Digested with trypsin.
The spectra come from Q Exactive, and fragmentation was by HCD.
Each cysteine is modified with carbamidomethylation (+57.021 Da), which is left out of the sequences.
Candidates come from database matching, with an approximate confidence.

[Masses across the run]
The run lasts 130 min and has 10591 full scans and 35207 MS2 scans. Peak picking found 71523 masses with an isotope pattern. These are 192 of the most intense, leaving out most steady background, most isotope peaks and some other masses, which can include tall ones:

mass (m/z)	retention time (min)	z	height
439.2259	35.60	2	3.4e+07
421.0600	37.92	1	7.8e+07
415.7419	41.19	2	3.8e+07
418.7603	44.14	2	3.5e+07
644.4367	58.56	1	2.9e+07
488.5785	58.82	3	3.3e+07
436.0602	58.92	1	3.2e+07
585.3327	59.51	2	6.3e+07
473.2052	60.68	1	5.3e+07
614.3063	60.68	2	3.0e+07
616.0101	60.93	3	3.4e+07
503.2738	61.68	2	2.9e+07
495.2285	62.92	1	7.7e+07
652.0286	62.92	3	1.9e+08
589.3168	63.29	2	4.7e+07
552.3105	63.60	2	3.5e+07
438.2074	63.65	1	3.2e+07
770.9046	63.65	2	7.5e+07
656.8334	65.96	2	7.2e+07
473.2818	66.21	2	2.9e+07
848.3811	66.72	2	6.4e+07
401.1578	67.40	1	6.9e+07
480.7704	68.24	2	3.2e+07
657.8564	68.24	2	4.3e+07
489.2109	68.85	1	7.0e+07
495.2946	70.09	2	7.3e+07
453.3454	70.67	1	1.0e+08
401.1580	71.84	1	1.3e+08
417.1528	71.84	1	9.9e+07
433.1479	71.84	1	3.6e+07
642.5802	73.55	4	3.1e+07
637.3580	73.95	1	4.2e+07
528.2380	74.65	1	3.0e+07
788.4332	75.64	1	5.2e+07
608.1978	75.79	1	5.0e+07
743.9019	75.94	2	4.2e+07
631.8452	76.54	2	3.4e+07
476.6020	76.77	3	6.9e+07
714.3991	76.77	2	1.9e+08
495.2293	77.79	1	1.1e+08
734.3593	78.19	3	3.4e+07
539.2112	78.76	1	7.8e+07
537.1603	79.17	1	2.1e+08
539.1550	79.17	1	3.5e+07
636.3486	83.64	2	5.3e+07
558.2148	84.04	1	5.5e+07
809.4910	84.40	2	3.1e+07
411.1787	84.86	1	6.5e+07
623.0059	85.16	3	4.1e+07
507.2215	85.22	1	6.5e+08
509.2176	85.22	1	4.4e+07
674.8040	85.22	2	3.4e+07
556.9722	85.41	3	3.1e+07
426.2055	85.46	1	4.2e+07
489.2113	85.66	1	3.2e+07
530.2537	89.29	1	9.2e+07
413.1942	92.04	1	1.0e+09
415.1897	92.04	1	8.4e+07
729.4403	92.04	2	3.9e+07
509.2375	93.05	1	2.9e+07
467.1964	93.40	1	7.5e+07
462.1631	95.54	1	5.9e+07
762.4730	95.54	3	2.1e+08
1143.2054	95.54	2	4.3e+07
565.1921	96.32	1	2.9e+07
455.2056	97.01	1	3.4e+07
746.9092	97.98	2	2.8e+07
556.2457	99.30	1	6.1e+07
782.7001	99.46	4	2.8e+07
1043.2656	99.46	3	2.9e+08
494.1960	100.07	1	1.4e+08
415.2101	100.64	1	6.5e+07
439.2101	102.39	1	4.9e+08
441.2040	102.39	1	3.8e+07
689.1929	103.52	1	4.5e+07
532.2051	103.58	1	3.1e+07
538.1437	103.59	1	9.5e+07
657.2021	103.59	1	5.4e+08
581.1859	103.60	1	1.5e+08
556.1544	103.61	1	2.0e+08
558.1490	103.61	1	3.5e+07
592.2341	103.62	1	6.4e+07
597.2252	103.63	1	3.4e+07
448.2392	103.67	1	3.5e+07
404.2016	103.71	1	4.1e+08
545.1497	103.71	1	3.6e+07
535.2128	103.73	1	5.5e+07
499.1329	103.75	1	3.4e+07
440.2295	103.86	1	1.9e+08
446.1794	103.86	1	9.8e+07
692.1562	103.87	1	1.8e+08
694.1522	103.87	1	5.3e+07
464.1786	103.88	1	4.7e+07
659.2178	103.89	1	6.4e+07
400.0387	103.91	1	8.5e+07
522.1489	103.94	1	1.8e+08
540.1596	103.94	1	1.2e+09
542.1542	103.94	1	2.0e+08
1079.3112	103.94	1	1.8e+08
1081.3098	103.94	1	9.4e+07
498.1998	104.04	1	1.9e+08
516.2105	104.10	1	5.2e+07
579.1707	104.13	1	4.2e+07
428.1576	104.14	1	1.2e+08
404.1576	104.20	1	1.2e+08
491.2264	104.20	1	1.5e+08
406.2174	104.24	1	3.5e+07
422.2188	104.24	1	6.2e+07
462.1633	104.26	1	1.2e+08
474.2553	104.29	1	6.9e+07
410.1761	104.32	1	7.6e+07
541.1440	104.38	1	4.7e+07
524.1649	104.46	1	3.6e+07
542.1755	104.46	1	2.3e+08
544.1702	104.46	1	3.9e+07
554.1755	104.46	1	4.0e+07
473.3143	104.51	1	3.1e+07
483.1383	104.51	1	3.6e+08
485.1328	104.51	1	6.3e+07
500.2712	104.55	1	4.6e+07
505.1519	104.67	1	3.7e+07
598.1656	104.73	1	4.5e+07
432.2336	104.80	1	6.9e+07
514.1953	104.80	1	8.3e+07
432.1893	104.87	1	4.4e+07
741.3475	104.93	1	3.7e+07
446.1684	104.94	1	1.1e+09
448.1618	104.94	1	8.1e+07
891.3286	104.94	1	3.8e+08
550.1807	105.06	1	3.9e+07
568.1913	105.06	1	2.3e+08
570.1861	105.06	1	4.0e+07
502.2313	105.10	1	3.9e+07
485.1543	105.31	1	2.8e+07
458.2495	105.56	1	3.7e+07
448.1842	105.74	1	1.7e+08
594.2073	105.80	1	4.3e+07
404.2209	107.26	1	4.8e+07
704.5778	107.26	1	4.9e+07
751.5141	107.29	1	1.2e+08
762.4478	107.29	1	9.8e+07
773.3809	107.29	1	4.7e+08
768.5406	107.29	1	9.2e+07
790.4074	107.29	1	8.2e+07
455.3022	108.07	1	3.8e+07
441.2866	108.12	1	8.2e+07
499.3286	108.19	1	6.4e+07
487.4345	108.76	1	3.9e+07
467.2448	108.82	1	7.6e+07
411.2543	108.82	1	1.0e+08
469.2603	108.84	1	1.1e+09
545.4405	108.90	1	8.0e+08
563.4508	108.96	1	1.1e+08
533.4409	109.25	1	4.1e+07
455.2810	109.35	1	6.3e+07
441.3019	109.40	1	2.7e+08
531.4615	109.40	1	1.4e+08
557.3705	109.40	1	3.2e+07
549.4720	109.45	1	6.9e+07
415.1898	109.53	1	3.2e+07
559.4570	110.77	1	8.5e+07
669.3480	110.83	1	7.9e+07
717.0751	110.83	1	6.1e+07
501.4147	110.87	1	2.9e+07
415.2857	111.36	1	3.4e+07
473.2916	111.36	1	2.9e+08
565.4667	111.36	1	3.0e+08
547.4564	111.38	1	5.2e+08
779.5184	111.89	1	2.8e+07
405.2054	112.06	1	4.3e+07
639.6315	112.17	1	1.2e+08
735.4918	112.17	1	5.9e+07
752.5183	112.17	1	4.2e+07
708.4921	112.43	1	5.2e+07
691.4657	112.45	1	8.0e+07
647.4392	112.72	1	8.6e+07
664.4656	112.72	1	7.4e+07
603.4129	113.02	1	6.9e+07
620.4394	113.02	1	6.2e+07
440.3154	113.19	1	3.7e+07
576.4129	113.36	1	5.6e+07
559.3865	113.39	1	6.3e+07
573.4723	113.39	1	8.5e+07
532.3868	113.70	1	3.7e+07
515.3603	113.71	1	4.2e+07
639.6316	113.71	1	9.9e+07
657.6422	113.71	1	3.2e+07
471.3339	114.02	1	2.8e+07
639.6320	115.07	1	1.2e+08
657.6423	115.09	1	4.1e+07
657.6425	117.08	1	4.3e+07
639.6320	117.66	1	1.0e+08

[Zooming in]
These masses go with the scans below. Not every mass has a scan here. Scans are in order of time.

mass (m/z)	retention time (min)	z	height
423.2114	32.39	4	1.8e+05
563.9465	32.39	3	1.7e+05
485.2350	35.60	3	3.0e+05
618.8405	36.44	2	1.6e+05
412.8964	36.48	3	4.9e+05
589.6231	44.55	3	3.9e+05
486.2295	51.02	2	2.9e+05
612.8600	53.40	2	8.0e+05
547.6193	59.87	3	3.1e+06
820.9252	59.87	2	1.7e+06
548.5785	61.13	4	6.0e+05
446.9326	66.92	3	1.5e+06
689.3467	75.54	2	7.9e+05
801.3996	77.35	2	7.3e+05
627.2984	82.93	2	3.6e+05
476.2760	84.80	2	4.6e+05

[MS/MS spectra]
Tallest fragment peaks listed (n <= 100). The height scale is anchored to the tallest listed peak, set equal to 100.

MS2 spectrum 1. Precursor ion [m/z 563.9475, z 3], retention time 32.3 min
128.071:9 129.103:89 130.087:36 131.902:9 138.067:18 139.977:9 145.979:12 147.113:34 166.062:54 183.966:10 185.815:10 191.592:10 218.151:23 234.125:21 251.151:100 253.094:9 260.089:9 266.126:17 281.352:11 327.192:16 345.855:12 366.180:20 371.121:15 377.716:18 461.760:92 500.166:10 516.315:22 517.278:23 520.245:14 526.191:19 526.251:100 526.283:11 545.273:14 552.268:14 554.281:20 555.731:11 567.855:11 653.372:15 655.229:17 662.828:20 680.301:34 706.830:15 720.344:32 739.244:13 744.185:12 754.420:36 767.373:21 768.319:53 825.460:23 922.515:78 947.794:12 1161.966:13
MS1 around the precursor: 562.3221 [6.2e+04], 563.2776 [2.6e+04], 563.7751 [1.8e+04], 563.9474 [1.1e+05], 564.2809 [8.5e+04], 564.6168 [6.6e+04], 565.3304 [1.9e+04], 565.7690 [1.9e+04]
Fragment assignments: {"147.113": "y1 +K", "218.151": "y2 +A", "516.315": "y5 +NAL", "653.372": "y6 +H", "327.192": "y6++", "754.420": "y7 +T", "377.716": "y7++", "825.460": "y8 +A", "922.515": "y9 +P", "461.760": "y9++", "526.283": "y10++ +E", "662.828": "y13++ +GSE", "720.344": "y14++ +D", "526.251": "y15+++ +H", "251.151": "b2 +IH", "366.180": "b3 +D", "768.319": "b7", "680.301": "b13++", "129.103": "y1-H2O", "130.087": "y1-NH3", "517.278": "y10-H2O++", "253.094": "internal HD", "260.089": "internal DGS"}
Peptide call: IHDGSEEPATHNALAK, probability 0.99

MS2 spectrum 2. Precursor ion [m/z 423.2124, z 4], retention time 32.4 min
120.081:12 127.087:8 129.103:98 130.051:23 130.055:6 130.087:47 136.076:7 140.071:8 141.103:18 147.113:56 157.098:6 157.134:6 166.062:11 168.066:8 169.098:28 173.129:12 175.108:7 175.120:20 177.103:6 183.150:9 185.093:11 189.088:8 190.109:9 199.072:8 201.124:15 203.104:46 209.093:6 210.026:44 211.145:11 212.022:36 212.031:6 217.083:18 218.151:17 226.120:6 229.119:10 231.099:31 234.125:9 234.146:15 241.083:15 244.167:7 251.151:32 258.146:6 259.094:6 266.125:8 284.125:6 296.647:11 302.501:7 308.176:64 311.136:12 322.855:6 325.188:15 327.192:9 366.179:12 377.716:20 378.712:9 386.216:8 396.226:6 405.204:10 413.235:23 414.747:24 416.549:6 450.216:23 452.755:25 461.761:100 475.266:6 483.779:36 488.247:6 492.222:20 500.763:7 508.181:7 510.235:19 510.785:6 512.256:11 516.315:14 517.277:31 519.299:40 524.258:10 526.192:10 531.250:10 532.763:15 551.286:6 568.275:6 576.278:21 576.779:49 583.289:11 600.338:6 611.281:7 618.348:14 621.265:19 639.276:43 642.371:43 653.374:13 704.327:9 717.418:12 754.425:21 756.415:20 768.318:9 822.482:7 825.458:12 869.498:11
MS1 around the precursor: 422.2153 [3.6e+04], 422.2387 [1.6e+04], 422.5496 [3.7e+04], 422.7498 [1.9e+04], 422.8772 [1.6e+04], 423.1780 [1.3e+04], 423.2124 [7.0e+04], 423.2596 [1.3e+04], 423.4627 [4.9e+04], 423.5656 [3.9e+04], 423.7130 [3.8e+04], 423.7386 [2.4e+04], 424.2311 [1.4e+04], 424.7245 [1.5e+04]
Same neutral mass as scan 1, in a different charge state and at about the same time. Recurring here: scan 1's y2, y5, y6, y6++, y7, y7++, y8 and y9++.
Fragment assignments: {"147.113": "y1 +K", "218.151": "y2 +A", "516.315": "y5 +NAL", "653.374": "y6 +H", "327.192": "y6++", "754.425": "y7 +T", "377.716": "y7++", "825.458": "y8 +A", "413.235": "y8++", "461.761": "y9++ +P", "308.176": "y9+++", "251.151": "b2 +IH", "366.179": "b3 +D", "510.235": "b5 +GS", "639.276": "b6 +E", "768.318": "b7 +E", "129.103": "y1-H2O", "130.087": "y1-NH3", "201.124": "y2-NH3", "452.755": "y9-H2O++", "517.277": "y10-H2O++", "492.222": "b5-H2O", "621.265": "b6-H2O", "311.136": "b6-H2O++", "611.281": "a6"}
Peptide call: IHDGSEEPATHNALAK, probability 0.99

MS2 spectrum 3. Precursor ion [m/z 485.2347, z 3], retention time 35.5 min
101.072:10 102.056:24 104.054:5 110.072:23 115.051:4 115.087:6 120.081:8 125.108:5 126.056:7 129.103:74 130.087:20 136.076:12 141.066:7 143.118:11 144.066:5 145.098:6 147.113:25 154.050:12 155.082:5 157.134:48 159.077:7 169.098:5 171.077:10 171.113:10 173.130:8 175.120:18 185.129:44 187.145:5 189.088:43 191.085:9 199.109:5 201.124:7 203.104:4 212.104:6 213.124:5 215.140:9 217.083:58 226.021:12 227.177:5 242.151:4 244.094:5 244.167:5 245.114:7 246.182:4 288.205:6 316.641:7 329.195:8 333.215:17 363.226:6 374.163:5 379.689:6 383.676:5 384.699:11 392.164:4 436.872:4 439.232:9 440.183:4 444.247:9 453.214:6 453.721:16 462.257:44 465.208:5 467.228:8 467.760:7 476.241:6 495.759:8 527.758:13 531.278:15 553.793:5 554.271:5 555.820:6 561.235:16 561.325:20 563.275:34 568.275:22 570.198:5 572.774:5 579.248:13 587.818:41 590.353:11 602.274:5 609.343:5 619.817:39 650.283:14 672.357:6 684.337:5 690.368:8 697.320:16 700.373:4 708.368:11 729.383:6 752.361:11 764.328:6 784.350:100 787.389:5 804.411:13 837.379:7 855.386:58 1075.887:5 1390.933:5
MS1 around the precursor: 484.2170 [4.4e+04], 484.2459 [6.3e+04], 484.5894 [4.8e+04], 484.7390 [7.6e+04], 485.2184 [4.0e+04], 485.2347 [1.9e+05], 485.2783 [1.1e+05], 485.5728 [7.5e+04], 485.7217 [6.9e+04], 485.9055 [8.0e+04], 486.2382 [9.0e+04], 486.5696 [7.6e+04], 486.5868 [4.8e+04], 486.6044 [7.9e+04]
Fragment assignments: {"147.113": "y1 +K", "246.182": "y2 +V", "333.215": "y3 +S", "462.257": "y4 +E", "561.325": "y5 +V", "690.368": "y6 +E", "804.411": "y7 +N", "579.248": "b5", "650.283": "b6 +A", "764.328": "b7 +N", "129.103": "y1-H2O", "130.087": "y1-NH3", "444.247": "y4-H2O", "672.357": "y6-H2O", "787.389": "y7-NH3", "316.641": "b6-H2O++", "102.056": "immonium E", "104.054": "immonium M"}
Peptide call: KM(+15.99)DSTANEVESVK, probability 0.99

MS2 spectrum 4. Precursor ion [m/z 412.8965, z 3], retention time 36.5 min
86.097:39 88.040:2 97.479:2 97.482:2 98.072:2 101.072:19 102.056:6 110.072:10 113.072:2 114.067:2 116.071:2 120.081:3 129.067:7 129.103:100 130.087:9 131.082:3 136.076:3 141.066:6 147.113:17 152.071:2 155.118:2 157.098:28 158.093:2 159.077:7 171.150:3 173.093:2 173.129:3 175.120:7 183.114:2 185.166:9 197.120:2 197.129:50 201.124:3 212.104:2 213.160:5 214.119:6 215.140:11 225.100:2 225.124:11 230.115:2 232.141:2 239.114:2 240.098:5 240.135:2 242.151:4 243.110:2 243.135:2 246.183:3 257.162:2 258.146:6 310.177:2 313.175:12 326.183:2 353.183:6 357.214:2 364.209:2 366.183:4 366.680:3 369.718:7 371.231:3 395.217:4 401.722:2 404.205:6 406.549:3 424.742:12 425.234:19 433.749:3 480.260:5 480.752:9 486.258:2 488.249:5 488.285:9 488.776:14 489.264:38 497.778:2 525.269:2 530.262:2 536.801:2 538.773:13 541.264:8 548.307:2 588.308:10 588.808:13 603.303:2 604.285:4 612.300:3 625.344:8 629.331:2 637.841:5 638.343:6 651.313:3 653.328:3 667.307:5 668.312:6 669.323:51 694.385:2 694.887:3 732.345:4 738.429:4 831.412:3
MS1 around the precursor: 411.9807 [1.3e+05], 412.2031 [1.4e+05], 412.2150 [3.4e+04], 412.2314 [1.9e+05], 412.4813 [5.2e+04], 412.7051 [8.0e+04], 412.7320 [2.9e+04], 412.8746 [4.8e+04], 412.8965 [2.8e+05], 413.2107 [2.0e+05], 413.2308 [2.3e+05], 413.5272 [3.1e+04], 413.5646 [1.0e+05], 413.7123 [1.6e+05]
Fragment assignments: {"147.113": "y1 +K", "246.183": "y2 +V", "488.285": "y4 +NQ", "625.344": "y5 +H", "313.175": "y5++", "738.429": "y6 +L", "369.718": "y6++", "433.749": "y7++ +Q", "497.778": "y8++ +Q", "243.135": "b2 +EL", "129.103": "y1-H2O", "130.087": "y1-NH3", "357.214": "y3-NH3", "425.234": "y7-NH3++", "489.264": "y8-NH3++", "225.124": "b2-H2O", "353.183": "b3-H2O", "102.056": "a1", "215.140": "a2", "86.097": "immonium L/I", "101.072": "immonium Q", "110.072": "immonium H"}
Peptide call: ELQQLHNQVK, probability 0.99

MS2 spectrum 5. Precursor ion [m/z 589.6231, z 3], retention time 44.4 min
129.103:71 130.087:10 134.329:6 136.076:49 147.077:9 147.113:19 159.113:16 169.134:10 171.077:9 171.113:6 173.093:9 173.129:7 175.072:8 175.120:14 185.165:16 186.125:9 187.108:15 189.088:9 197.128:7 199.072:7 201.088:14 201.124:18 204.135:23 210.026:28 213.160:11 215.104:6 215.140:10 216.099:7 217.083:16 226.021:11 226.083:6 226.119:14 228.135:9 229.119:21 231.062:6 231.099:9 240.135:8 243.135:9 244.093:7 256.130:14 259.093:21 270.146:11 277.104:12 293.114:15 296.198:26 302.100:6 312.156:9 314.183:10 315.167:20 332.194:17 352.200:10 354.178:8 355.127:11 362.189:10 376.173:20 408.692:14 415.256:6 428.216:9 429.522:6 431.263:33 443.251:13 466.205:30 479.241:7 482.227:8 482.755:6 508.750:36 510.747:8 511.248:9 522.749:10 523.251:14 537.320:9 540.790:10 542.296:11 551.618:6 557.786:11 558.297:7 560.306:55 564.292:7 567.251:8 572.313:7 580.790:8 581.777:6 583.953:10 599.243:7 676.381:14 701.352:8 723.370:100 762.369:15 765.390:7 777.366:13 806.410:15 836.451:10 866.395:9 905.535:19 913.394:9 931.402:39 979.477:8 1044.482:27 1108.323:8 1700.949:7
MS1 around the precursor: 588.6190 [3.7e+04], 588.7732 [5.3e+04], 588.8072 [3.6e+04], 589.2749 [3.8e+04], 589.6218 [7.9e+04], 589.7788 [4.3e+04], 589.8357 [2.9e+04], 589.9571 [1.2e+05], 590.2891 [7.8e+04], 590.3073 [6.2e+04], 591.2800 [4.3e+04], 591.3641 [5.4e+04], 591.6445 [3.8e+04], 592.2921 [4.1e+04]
Fragment assignments: {"147.113": "y1 +K", "560.306": "y5", "723.370": "y6 +Y", "362.189": "y6++", "836.451": "y7 +L", "762.369": "y13++", "572.313": "b5", "701.352": "b6 +E", "408.692": "b7++ +D", "931.402": "b8 +D", "466.205": "b8++", "1044.482": "b9 +L", "522.749": "b9++", "129.103": "y1-H2O", "130.087": "y1-NH3", "201.124": "y2-NH3", "226.119": "b2-H2O", "913.394": "b8-H2O", "583.953": "p-NH3+++", "136.076": "immonium Y", "523.251": "b9++ 13C"}
Peptide call: DKEKAEDDLYN(+0.98)VQAK, probability 0.55 or DKEKAEDDLYNVQ(+0.98)AK, probability 0.40

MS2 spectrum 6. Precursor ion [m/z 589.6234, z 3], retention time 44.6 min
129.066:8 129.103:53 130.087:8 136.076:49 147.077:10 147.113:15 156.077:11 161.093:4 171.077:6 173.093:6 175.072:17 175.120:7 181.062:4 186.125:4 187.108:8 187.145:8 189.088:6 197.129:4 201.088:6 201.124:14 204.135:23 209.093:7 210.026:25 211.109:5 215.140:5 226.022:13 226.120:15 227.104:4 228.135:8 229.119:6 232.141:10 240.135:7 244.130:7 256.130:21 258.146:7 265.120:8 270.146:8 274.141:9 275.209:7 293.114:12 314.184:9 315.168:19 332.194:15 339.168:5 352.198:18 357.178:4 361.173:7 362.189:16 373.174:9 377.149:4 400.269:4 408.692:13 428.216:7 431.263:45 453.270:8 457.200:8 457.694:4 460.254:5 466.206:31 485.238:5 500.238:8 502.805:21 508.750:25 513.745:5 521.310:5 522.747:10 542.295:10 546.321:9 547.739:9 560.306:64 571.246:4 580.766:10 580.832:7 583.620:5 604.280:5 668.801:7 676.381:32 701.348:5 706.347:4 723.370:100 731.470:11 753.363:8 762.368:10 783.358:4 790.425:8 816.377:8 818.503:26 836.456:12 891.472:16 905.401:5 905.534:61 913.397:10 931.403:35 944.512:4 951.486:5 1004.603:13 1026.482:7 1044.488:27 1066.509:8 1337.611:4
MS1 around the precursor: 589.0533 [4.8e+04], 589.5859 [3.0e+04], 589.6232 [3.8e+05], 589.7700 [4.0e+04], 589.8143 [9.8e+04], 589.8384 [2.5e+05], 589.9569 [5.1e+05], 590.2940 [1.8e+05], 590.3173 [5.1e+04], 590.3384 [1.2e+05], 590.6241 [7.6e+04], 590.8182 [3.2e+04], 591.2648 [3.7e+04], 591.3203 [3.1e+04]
Fragment assignments: {"147.113": "y1 +K", "560.306": "y5", "723.370": "y6 +Y", "362.189": "y6++", "836.456": "y7 +L", "951.486": "y8 +D", "1066.509": "y9 +D", "762.368": "y13++", "244.130": "b2 +DK", "373.174": "b3 +E", "701.348": "b6 +KAE", "816.377": "b7 +D", "408.692": "b7++", "931.403": "b8 +D", "466.206": "b8++", "1044.488": "b9 +L", "522.747": "b9++", "604.280": "b10++ +Y", "129.103": "y1-H2O", "130.087": "y1-NH3", "201.124": "y2-NH3", "706.347": "y6-NH3", "753.363": "y13-H2O++", "226.120": "b2-H2O", "227.104": "b2-NH3", "913.397": "b8-H2O", "457.200": "b8-H2O++", "457.694": "b8-NH3++", "1026.482": "b9-H2O", "513.745": "b9-H2O++", "583.620": "p-H2O+++", "136.076": "immonium Y"}
Peptide call: DKEKAEDDLYNVQ(+0.98)AK, probability 0.50 or DKEKAEDDLYN(+0.98)VQAK, probability 0.45

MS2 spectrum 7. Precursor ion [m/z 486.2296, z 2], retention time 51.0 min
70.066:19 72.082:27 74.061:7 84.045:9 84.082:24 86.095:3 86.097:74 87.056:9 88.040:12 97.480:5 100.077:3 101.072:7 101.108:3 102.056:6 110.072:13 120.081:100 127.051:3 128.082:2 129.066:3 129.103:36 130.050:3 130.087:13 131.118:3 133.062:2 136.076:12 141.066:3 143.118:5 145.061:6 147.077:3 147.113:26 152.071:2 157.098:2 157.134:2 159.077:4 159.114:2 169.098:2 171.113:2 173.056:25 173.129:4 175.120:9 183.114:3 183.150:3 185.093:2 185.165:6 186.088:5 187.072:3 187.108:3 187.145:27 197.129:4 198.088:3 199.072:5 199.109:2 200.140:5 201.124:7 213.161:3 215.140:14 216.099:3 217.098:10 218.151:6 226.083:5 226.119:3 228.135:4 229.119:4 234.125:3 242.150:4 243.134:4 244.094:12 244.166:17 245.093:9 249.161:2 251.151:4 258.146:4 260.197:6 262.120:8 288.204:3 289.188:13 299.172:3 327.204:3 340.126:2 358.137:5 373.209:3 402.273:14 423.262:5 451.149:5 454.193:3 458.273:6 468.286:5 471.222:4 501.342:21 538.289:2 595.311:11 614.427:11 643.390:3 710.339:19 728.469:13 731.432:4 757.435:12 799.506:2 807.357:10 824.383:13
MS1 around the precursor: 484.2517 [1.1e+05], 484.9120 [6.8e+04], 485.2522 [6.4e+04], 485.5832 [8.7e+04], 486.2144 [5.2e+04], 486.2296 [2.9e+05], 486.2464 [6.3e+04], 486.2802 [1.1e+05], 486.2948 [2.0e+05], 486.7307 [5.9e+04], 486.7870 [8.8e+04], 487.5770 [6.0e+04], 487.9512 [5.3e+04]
Fragment assignments: {"147.113": "y1 +K", "260.197": "y2 +I", "423.262": "y3 +Y", "538.289": "y4 +D", "595.311": "y5 +G", "710.339": "y6 +D", "824.383": "y7 +N", "262.120": "b2 +FN", "129.103": "y1-H2O", "130.087": "y1-NH3", "807.357": "y7-NH3", "245.093": "b2-NH3", "234.125": "a2", "451.149": "internal DGDY", "84.082": "immonium K-NH3", "86.097": "immonium L/I", "87.056": "immonium N", "88.040": "immonium D", "101.108": "immonium K", "120.081": "immonium F", "136.076": "immonium Y"}
Peptide call: FNDGDYIK, probability 0.99

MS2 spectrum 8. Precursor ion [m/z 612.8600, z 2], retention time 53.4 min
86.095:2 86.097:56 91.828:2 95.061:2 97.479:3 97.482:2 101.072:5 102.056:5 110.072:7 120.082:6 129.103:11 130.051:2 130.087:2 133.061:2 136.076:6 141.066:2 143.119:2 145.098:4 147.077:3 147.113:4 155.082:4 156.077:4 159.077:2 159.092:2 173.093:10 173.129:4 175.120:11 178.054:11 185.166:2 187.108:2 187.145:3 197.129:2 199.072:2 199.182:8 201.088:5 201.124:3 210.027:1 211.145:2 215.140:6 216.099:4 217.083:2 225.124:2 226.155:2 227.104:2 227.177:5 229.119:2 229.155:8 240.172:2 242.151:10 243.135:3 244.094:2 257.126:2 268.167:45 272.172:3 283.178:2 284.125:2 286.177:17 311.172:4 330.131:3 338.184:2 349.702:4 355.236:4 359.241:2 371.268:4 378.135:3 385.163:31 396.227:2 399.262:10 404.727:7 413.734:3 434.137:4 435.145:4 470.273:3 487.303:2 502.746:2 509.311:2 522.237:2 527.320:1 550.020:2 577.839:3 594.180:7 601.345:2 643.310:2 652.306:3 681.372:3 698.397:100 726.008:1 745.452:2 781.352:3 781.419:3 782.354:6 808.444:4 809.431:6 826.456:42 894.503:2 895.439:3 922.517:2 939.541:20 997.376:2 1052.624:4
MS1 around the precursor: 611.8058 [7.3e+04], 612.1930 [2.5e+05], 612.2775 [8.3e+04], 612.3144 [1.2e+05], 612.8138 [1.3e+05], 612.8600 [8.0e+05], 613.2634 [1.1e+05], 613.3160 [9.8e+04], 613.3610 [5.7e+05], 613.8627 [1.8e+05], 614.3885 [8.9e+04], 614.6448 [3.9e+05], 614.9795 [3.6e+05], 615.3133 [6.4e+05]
Fragment assignments: {"175.120": "y1 +R", "359.241": "y3 +AI", "487.303": "y4 +Q", "601.345": "y5 +N", "698.397": "y6 +P", "349.702": "y6++", "826.456": "y7 +Q", "413.734": "y7++", "939.541": "y8 +I", "470.273": "y8++", "1052.624": "y9 +I", "173.093": "b2 +AT", "286.177": "b3 +I", "399.262": "b4 +I", "527.320": "b5 +Q", "681.372": "y6-NH3", "809.431": "y7-NH3", "922.517": "y8-NH3", "155.082": "b2-H2O", "268.167": "b3-H2O", "509.311": "b5-H2O", "145.098": "a2", "371.268": "a4", "187.145": "internal TI-CO", "197.129": "internal TI-H2O", "199.182": "internal II-CO", "215.140": "internal TI", "227.177": "internal II", "242.151": "internal IQ", "355.236": "internal IIQ", "86.097": "immonium L/I", "101.072": "immonium Q"}
Peptide call: ATIIQPNQAIR, probability 0.99

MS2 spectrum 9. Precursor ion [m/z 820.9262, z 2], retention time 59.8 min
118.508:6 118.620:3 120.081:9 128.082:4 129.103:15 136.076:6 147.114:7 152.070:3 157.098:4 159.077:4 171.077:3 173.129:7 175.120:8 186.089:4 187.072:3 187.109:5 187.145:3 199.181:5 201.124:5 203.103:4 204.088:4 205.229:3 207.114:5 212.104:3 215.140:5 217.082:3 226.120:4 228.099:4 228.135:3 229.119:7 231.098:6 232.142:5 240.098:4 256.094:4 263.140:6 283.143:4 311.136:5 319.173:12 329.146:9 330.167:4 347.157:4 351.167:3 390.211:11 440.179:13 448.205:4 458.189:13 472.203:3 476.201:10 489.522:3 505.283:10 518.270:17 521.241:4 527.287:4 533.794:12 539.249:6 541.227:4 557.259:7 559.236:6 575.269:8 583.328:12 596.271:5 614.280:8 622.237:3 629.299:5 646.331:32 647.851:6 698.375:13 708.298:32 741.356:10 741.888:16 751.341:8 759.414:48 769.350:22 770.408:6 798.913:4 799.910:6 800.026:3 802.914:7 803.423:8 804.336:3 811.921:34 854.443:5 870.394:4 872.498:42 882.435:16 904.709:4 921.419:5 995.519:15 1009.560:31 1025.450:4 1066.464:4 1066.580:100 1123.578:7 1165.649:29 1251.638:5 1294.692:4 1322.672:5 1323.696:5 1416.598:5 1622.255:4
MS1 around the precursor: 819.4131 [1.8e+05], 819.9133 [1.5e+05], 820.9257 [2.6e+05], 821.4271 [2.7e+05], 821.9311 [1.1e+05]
Fragment assignments: {"175.120": "y1 +R", "232.142": "y2 +G", "319.173": "y3 +S", "390.211": "y4 +A", "518.270": "y5 +Q", "646.331": "y6 +Q", "759.414": "y7 +I", "872.498": "y8 +L", "1009.560": "y9 +H", "505.283": "y9++", "1066.580": "y10 +G", "533.794": "y10++", "1165.649": "y11 +V", "583.328": "y11++", "1294.692": "y12 +E", "647.851": "y12++", "698.375": "y13++ +T", "741.888": "y14++ +S", "770.408": "y15++ +G", "159.077": "b2 +TG", "347.157": "b4 +ST", "476.201": "b5 +E", "575.269": "b6 +V", "769.350": "b8 +GH", "882.435": "b9 +L", "995.519": "b10 +I", "1123.578": "b11 +Q", "1251.638": "b12 +Q", "1322.672": "b13 +A", "629.299": "y6-NH3", "228.099": "b3-H2O", "329.146": "b4-H2O", "458.189": "b5-H2O", "557.259": "b6-H2O", "614.280": "b7-H2O", "751.341": "b8-H2O", "448.205": "a5", "741.356": "a8", "854.443": "a9", "811.921": "p-H2O++", "129.103": "internal VG-CO", "157.098": "internal VG", "201.124": "internal EV-CO", "203.103": "internal TE-CO", "229.119": "internal EV", "231.098": "internal TE", "330.167": "internal TEV"}
Peptide call: TGSTEVGHLIQQASGR, probability 0.99

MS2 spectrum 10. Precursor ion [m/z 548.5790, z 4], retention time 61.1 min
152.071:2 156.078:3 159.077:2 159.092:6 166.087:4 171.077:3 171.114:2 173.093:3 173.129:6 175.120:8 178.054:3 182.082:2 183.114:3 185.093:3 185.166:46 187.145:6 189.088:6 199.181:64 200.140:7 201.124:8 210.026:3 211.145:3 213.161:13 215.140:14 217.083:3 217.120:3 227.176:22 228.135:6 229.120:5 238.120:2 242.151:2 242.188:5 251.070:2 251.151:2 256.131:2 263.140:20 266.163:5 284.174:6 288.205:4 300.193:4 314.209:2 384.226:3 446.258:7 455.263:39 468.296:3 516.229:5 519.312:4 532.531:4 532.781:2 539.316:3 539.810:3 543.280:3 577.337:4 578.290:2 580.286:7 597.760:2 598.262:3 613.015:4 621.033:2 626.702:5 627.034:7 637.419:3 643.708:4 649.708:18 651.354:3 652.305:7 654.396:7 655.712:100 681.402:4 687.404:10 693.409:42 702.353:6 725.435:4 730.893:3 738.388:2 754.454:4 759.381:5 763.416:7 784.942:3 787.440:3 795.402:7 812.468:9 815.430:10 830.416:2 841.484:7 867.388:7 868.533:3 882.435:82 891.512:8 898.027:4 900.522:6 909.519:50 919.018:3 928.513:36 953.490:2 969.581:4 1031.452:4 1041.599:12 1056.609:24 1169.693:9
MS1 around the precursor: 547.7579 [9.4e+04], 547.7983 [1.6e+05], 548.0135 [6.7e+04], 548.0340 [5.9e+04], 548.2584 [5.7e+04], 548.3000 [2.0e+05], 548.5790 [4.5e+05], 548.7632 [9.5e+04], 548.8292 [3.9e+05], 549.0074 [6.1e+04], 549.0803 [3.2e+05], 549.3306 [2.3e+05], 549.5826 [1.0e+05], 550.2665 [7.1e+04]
Fragment assignments: {"284.174": "y2 +HK", "468.296": "y4 +AL", "654.396": "y6 +SV", "725.435": "y7 +A", "812.468": "y8 +S", "909.519": "y9 +P", "455.263": "y9++", "519.312": "y10++ +K", "626.702": "y17+++", "655.712": "y18+++ +S", "693.409": "y19+++ +L", "227.176": "b2 +IL", "314.209": "b3 +S", "928.513": "b8", "1041.599": "b9 +L", "898.027": "b17++", "266.163": "y2-H2O", "891.512": "y9-H2O", "446.258": "y9-H2O++", "199.181": "a2", "900.522": "a8", "159.077": "internal SA", "171.077": "internal ST-H2O", "171.114": "internal VA", "173.129": "internal LS-CO", "183.114": "internal LS-H2O", "185.093": "internal PS", "187.145": "internal TI-CO", "189.088": "internal ST", "201.124": "internal LS", "215.140": "internal TI", "229.120": "internal ID", "238.120": "internal PSA-H2O", "242.188": "internal LK", "251.151": "internal LH", "256.131": "internal PSA", "384.226": "internal KPSA", "627.034": "y17+++ 13C"}
Peptide call: ILSTIDRELLKPSASVALHK, probability 0.98

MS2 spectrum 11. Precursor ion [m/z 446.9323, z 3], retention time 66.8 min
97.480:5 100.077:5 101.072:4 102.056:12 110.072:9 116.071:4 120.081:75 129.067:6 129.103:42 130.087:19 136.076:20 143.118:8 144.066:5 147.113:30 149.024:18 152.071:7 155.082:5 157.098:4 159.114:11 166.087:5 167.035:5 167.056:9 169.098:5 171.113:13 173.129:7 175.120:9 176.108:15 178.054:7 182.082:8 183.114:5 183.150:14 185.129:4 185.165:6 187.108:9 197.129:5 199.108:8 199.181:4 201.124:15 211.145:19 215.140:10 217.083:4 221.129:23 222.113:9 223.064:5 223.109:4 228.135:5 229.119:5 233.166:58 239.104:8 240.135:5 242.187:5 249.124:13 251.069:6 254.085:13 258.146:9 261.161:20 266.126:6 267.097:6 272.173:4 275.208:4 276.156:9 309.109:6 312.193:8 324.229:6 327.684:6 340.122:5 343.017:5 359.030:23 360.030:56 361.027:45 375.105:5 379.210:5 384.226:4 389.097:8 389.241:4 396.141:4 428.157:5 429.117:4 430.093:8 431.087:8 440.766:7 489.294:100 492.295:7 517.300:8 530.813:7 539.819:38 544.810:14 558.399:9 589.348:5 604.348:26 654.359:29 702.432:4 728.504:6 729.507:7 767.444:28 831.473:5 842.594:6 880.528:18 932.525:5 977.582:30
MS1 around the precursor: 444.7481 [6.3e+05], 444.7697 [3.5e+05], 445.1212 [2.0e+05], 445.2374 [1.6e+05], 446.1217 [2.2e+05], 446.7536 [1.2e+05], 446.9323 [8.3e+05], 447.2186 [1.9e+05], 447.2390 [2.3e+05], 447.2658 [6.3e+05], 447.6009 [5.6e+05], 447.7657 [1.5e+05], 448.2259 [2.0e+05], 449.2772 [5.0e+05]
Fragment assignments: {"147.113": "y1 +K", "276.156": "y2 +E", "389.241": "y3 +I", "517.300": "y4 +Q", "654.359": "y5 +H", "327.684": "y5++", "767.444": "y6 +L", "384.226": "y6++", "880.528": "y7 +L", "440.766": "y7++", "977.582": "y8 +P", "489.294": "y8++", "539.819": "y9++ +T", "261.161": "b2 +IF", "129.103": "y1-H2O", "130.087": "y1-NH3", "258.146": "y2-H2O", "530.813": "y9-H2O++", "604.348": "y10-H2O++", "233.166": "a2", "171.113": "internal TP-CO", "183.150": "internal PL-CO", "199.108": "internal TP", "211.145": "internal PL", "221.129": "internal FT-CO", "249.124": "internal FT", "266.126": "internal HQ", "312.193": "internal TPL", "324.229": "internal PLL", "379.210": "internal LHQ", "492.295": "internal LLHQ", "589.348": "internal PLLHQ", "702.432": "internal PLLHQI", "101.072": "immonium Q", "102.056": "immonium E", "110.072": "immonium H", "120.081": "immonium F"}
Peptide call: IFTPLLHQIEK, probability 0.98

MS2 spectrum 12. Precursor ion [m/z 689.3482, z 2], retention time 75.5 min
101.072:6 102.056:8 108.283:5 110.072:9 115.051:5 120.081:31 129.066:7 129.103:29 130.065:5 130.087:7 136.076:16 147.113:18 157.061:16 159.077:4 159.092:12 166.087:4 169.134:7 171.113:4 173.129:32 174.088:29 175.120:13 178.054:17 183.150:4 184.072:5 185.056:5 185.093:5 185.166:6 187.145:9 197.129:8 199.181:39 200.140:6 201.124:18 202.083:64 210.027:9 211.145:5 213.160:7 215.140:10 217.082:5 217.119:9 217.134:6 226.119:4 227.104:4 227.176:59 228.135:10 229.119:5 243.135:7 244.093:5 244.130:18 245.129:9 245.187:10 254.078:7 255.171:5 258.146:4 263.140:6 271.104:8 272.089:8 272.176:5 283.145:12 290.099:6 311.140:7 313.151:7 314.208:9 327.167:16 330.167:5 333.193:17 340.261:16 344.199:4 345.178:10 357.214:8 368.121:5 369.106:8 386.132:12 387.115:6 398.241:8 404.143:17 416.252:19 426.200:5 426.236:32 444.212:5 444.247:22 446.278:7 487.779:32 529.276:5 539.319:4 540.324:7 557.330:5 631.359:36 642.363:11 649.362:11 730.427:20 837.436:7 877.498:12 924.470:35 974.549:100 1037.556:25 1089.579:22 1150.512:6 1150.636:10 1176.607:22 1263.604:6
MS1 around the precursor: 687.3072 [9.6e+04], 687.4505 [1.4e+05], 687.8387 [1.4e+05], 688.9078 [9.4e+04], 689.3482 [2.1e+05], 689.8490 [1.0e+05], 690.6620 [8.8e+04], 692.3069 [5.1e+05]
Fragment assignments: {"147.113": "y1 +K", "333.193": "y2 +W", "446.278": "y3 +L", "631.359": "y5 +GQ", "730.427": "y6 +V", "877.498": "y7 +F", "974.549": "y8 +P", "487.779": "y8++", "1089.579": "y9 +D", "1176.607": "y10 +S", "202.083": "b2 +NS", "404.143": "b4 +SD", "129.103": "y1-H2O", "130.087": "y1-NH3", "184.072": "b2-H2O", "185.056": "b2-NH3", "271.104": "b3-H2O", "272.089": "b3-NH3", "386.132": "b4-H2O", "387.115": "b4-NH3", "174.088": "a2", "290.099": "internal SSD", "344.199": "internal PFV", "398.241": "internal VGQL", "529.276": "internal PFVGQ", "642.363": "internal PFVGQL", "101.072": "immonium Q", "120.081": "immonium F", "159.092": "immonium W"}
Peptide call: NSSDPFVGQLWK, probability 0.99

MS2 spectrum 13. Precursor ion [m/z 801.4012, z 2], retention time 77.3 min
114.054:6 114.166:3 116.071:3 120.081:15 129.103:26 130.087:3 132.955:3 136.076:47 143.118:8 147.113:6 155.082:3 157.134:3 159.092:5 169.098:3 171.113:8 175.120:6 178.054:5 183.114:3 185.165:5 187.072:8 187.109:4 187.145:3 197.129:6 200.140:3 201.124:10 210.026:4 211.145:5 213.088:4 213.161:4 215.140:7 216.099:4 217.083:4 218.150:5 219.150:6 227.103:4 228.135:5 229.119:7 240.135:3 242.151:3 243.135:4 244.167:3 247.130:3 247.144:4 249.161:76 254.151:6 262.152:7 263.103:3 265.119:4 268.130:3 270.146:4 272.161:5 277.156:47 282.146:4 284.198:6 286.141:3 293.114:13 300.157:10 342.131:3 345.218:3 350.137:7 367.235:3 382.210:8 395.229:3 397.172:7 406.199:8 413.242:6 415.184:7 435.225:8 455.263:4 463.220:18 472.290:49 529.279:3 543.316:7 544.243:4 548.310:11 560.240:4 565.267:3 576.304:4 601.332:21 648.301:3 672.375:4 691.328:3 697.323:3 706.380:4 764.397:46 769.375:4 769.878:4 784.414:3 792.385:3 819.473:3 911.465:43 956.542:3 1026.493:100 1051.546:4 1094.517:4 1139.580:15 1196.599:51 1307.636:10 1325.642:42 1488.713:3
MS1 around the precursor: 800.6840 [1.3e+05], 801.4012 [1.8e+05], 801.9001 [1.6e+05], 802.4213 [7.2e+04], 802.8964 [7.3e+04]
Fragment assignments: {"175.120": "y1 +R", "262.152": "y2 +S", "472.290": "y4 +PI", "601.332": "y5 +E", "764.397": "y6 +Y", "911.465": "y7 +F", "1026.493": "y8 +D", "1139.580": "y9 +I", "1196.599": "y10 +G", "1325.642": "y11 +E", "1488.713": "y12 +Y", "277.156": "b2 +LY", "406.199": "b3 +E", "463.220": "b4 +G", "576.304": "b5 +I", "691.328": "b6 +D", "455.263": "y4-NH3", "1307.636": "y11-H2O", "249.161": "a2", "435.225": "a4", "548.310": "a5", "143.118": "internal GI-CO", "171.113": "internal GI", "183.114": "internal IS-H2O", "187.072": "internal EG", "201.124": "internal IS", "211.145": "internal PI", "227.103": "internal EP", "229.119": "internal ID", "263.103": "internal DF", "265.119": "internal YE-CO", "282.146": "internal EGI-H2O", "286.141": "internal GID", "293.114": "internal YE", "300.157": "internal EGI", "350.137": "internal YEG", "415.184": "internal EGID", "120.081": "immonium F", "136.076": "immonium Y"}
Peptide call: LYEGIDFYEPISR, probability 0.99

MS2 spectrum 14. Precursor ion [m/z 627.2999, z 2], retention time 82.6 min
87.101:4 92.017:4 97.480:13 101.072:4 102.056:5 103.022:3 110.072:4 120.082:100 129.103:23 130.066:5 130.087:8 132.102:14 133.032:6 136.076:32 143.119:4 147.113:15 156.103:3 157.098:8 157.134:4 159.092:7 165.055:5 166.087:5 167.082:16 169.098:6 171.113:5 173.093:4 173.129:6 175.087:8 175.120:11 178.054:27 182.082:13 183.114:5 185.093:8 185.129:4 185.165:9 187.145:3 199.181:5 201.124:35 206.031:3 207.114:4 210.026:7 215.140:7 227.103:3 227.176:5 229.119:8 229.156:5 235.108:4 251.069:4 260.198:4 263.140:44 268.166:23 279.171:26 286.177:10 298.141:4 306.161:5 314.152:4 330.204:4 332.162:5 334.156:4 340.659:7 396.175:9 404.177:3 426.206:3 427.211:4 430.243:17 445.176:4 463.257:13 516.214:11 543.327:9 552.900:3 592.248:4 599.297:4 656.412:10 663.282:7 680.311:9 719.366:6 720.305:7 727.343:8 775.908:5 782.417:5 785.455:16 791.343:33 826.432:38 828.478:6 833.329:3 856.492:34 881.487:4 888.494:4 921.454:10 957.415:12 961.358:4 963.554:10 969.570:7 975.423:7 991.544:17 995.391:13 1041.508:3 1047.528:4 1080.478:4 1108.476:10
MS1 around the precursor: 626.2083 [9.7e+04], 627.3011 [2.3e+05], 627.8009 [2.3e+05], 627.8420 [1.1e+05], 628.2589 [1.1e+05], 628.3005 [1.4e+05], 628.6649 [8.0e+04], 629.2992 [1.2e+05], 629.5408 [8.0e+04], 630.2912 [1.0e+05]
Fragment assignments: {"132.102": "y1 +L", "279.171": "y2 +F", "463.257": "y4 +PS", "169.098": "b2 +AP", "298.141": "b3 +E", "516.214": "b5 +AM(+15.99)", "663.282": "b6 +F", "791.343": "b7 +Q", "975.423": "b9 +PS", "727.343": "b7-CH4SO", "957.415": "b9-H2O", "314.152": "internal PSF-H2O", "332.162": "internal PSF", "445.176": "internal PEAM(+15.99)", "592.248": "internal PEAM(+15.99)F", "720.305": "internal PEAM(+15.99)FQ", "101.072": "immonium Q", "102.056": "immonium E", "120.082": "immonium F"}
Peptide call: APEAM(+15.99)FQPSFL, probability 0.99

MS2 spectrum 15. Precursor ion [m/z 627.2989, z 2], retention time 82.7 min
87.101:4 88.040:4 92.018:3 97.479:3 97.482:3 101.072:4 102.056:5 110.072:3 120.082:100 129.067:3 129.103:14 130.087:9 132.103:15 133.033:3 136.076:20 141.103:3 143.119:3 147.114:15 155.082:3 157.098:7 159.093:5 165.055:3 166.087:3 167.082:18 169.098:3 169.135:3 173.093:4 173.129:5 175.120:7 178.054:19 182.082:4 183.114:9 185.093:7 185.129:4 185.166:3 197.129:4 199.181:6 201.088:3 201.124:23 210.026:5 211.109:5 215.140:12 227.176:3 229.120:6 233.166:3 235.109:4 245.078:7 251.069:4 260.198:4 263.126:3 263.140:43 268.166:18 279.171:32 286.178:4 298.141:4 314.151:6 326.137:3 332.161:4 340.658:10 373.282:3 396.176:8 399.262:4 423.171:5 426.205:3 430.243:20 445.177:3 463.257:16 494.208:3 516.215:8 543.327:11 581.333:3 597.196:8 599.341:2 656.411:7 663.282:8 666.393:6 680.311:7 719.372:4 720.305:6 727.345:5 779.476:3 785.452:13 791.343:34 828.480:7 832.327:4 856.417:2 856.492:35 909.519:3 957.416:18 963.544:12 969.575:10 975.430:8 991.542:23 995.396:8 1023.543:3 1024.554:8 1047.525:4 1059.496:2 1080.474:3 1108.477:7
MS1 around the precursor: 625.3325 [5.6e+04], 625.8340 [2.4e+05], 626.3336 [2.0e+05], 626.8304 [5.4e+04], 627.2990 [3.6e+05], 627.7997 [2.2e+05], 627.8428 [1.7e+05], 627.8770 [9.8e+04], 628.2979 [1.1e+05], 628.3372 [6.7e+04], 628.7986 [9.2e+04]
Same precursor as scan 14 and at about the same time. The peaks in common include scan 14's b3, b5, b6, b7, b9, y1, y2 and y4.
Fragment assignments: {"132.103": "y1 +L", "279.171": "y2 +F", "463.257": "y4 +PS", "169.098": "b2 +AP", "298.141": "b3 +E", "516.215": "b5 +AM(+15.99)", "663.282": "b6 +F", "791.343": "b7 +Q", "975.430": "b9 +PS", "727.345": "b7-CH4SO", "957.416": "b9-H2O", "141.103": "a2", "314.151": "internal PSF-H2O", "332.161": "internal PSF", "423.171": "internal M(+15.99)FQ", "445.177": "internal PEAM(+15.99)", "494.208": "internal AM(+15.99)FQ", "720.305": "internal PEAM(+15.99)FQ", "101.072": "immonium Q", "102.056": "immonium E", "120.082": "immonium F"}
Peptide call: APEAM(+15.99)FQPSFL, probability 0.99

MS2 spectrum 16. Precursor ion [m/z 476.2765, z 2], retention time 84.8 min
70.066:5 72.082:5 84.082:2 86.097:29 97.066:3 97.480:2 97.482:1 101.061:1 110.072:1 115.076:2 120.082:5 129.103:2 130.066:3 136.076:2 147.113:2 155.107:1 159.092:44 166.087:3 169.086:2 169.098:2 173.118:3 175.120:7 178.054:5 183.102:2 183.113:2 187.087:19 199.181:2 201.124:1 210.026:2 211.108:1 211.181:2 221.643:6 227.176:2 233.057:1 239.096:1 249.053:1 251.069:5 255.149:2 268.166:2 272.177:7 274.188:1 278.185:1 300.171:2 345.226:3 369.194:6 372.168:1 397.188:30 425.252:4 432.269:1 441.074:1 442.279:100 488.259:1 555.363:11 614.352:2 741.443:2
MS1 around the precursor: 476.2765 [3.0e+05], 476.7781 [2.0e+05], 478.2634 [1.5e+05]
Fragment assignments: {"175.120": "y1 +R", "274.188": "y2 +V", "345.226": "y3 +A", "442.279": "y4 +P", "221.643": "y4++", "555.363": "y5 +L", "278.185": "y5++", "741.443": "y6 +W", "211.108": "b2 +(-17.03)-QV", "397.188": "b3 +W", "425.252": "y4-NH3", "183.113": "a2", "369.194": "a3", "169.098": "internal PA", "268.166": "internal PAV", "272.177": "internal WL-CO", "300.171": "internal WL", "70.066": "immonium P", "72.082": "immonium V", "86.097": "immonium L/I", "159.092": "immonium W"}
Peptide call: (-17.03)-QVWLPAVR, probability 0.99

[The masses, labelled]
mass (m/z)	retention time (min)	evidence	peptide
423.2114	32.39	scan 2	IHDGSEEPATHNALAK
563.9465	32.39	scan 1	IHDGSEEPATHNALAK
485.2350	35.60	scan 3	KM(+15.99)DSTANEVESVK
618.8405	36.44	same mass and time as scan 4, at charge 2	ELQQLHNQVK
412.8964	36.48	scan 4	ELQQLHNQVK
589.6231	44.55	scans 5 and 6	DKEKAEDDLYN(+0.98)VQAK (site uncertain)
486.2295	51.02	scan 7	FNDGDYIK
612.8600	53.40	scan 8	ATIIQPNQAIR
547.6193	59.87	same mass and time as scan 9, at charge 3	TGSTEVGHLIQQASGR
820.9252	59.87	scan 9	TGSTEVGHLIQQASGR
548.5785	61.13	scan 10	ILSTIDRELLKPSASVALHK
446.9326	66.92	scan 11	IFTPLLHQIEK
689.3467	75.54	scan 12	NSSDPFVGQLWK
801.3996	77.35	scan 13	LYEGIDFYEPISR
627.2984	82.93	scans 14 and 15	APEAM(+15.99)FQPSFL
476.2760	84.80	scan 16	(-17.03)-QVWLPAVR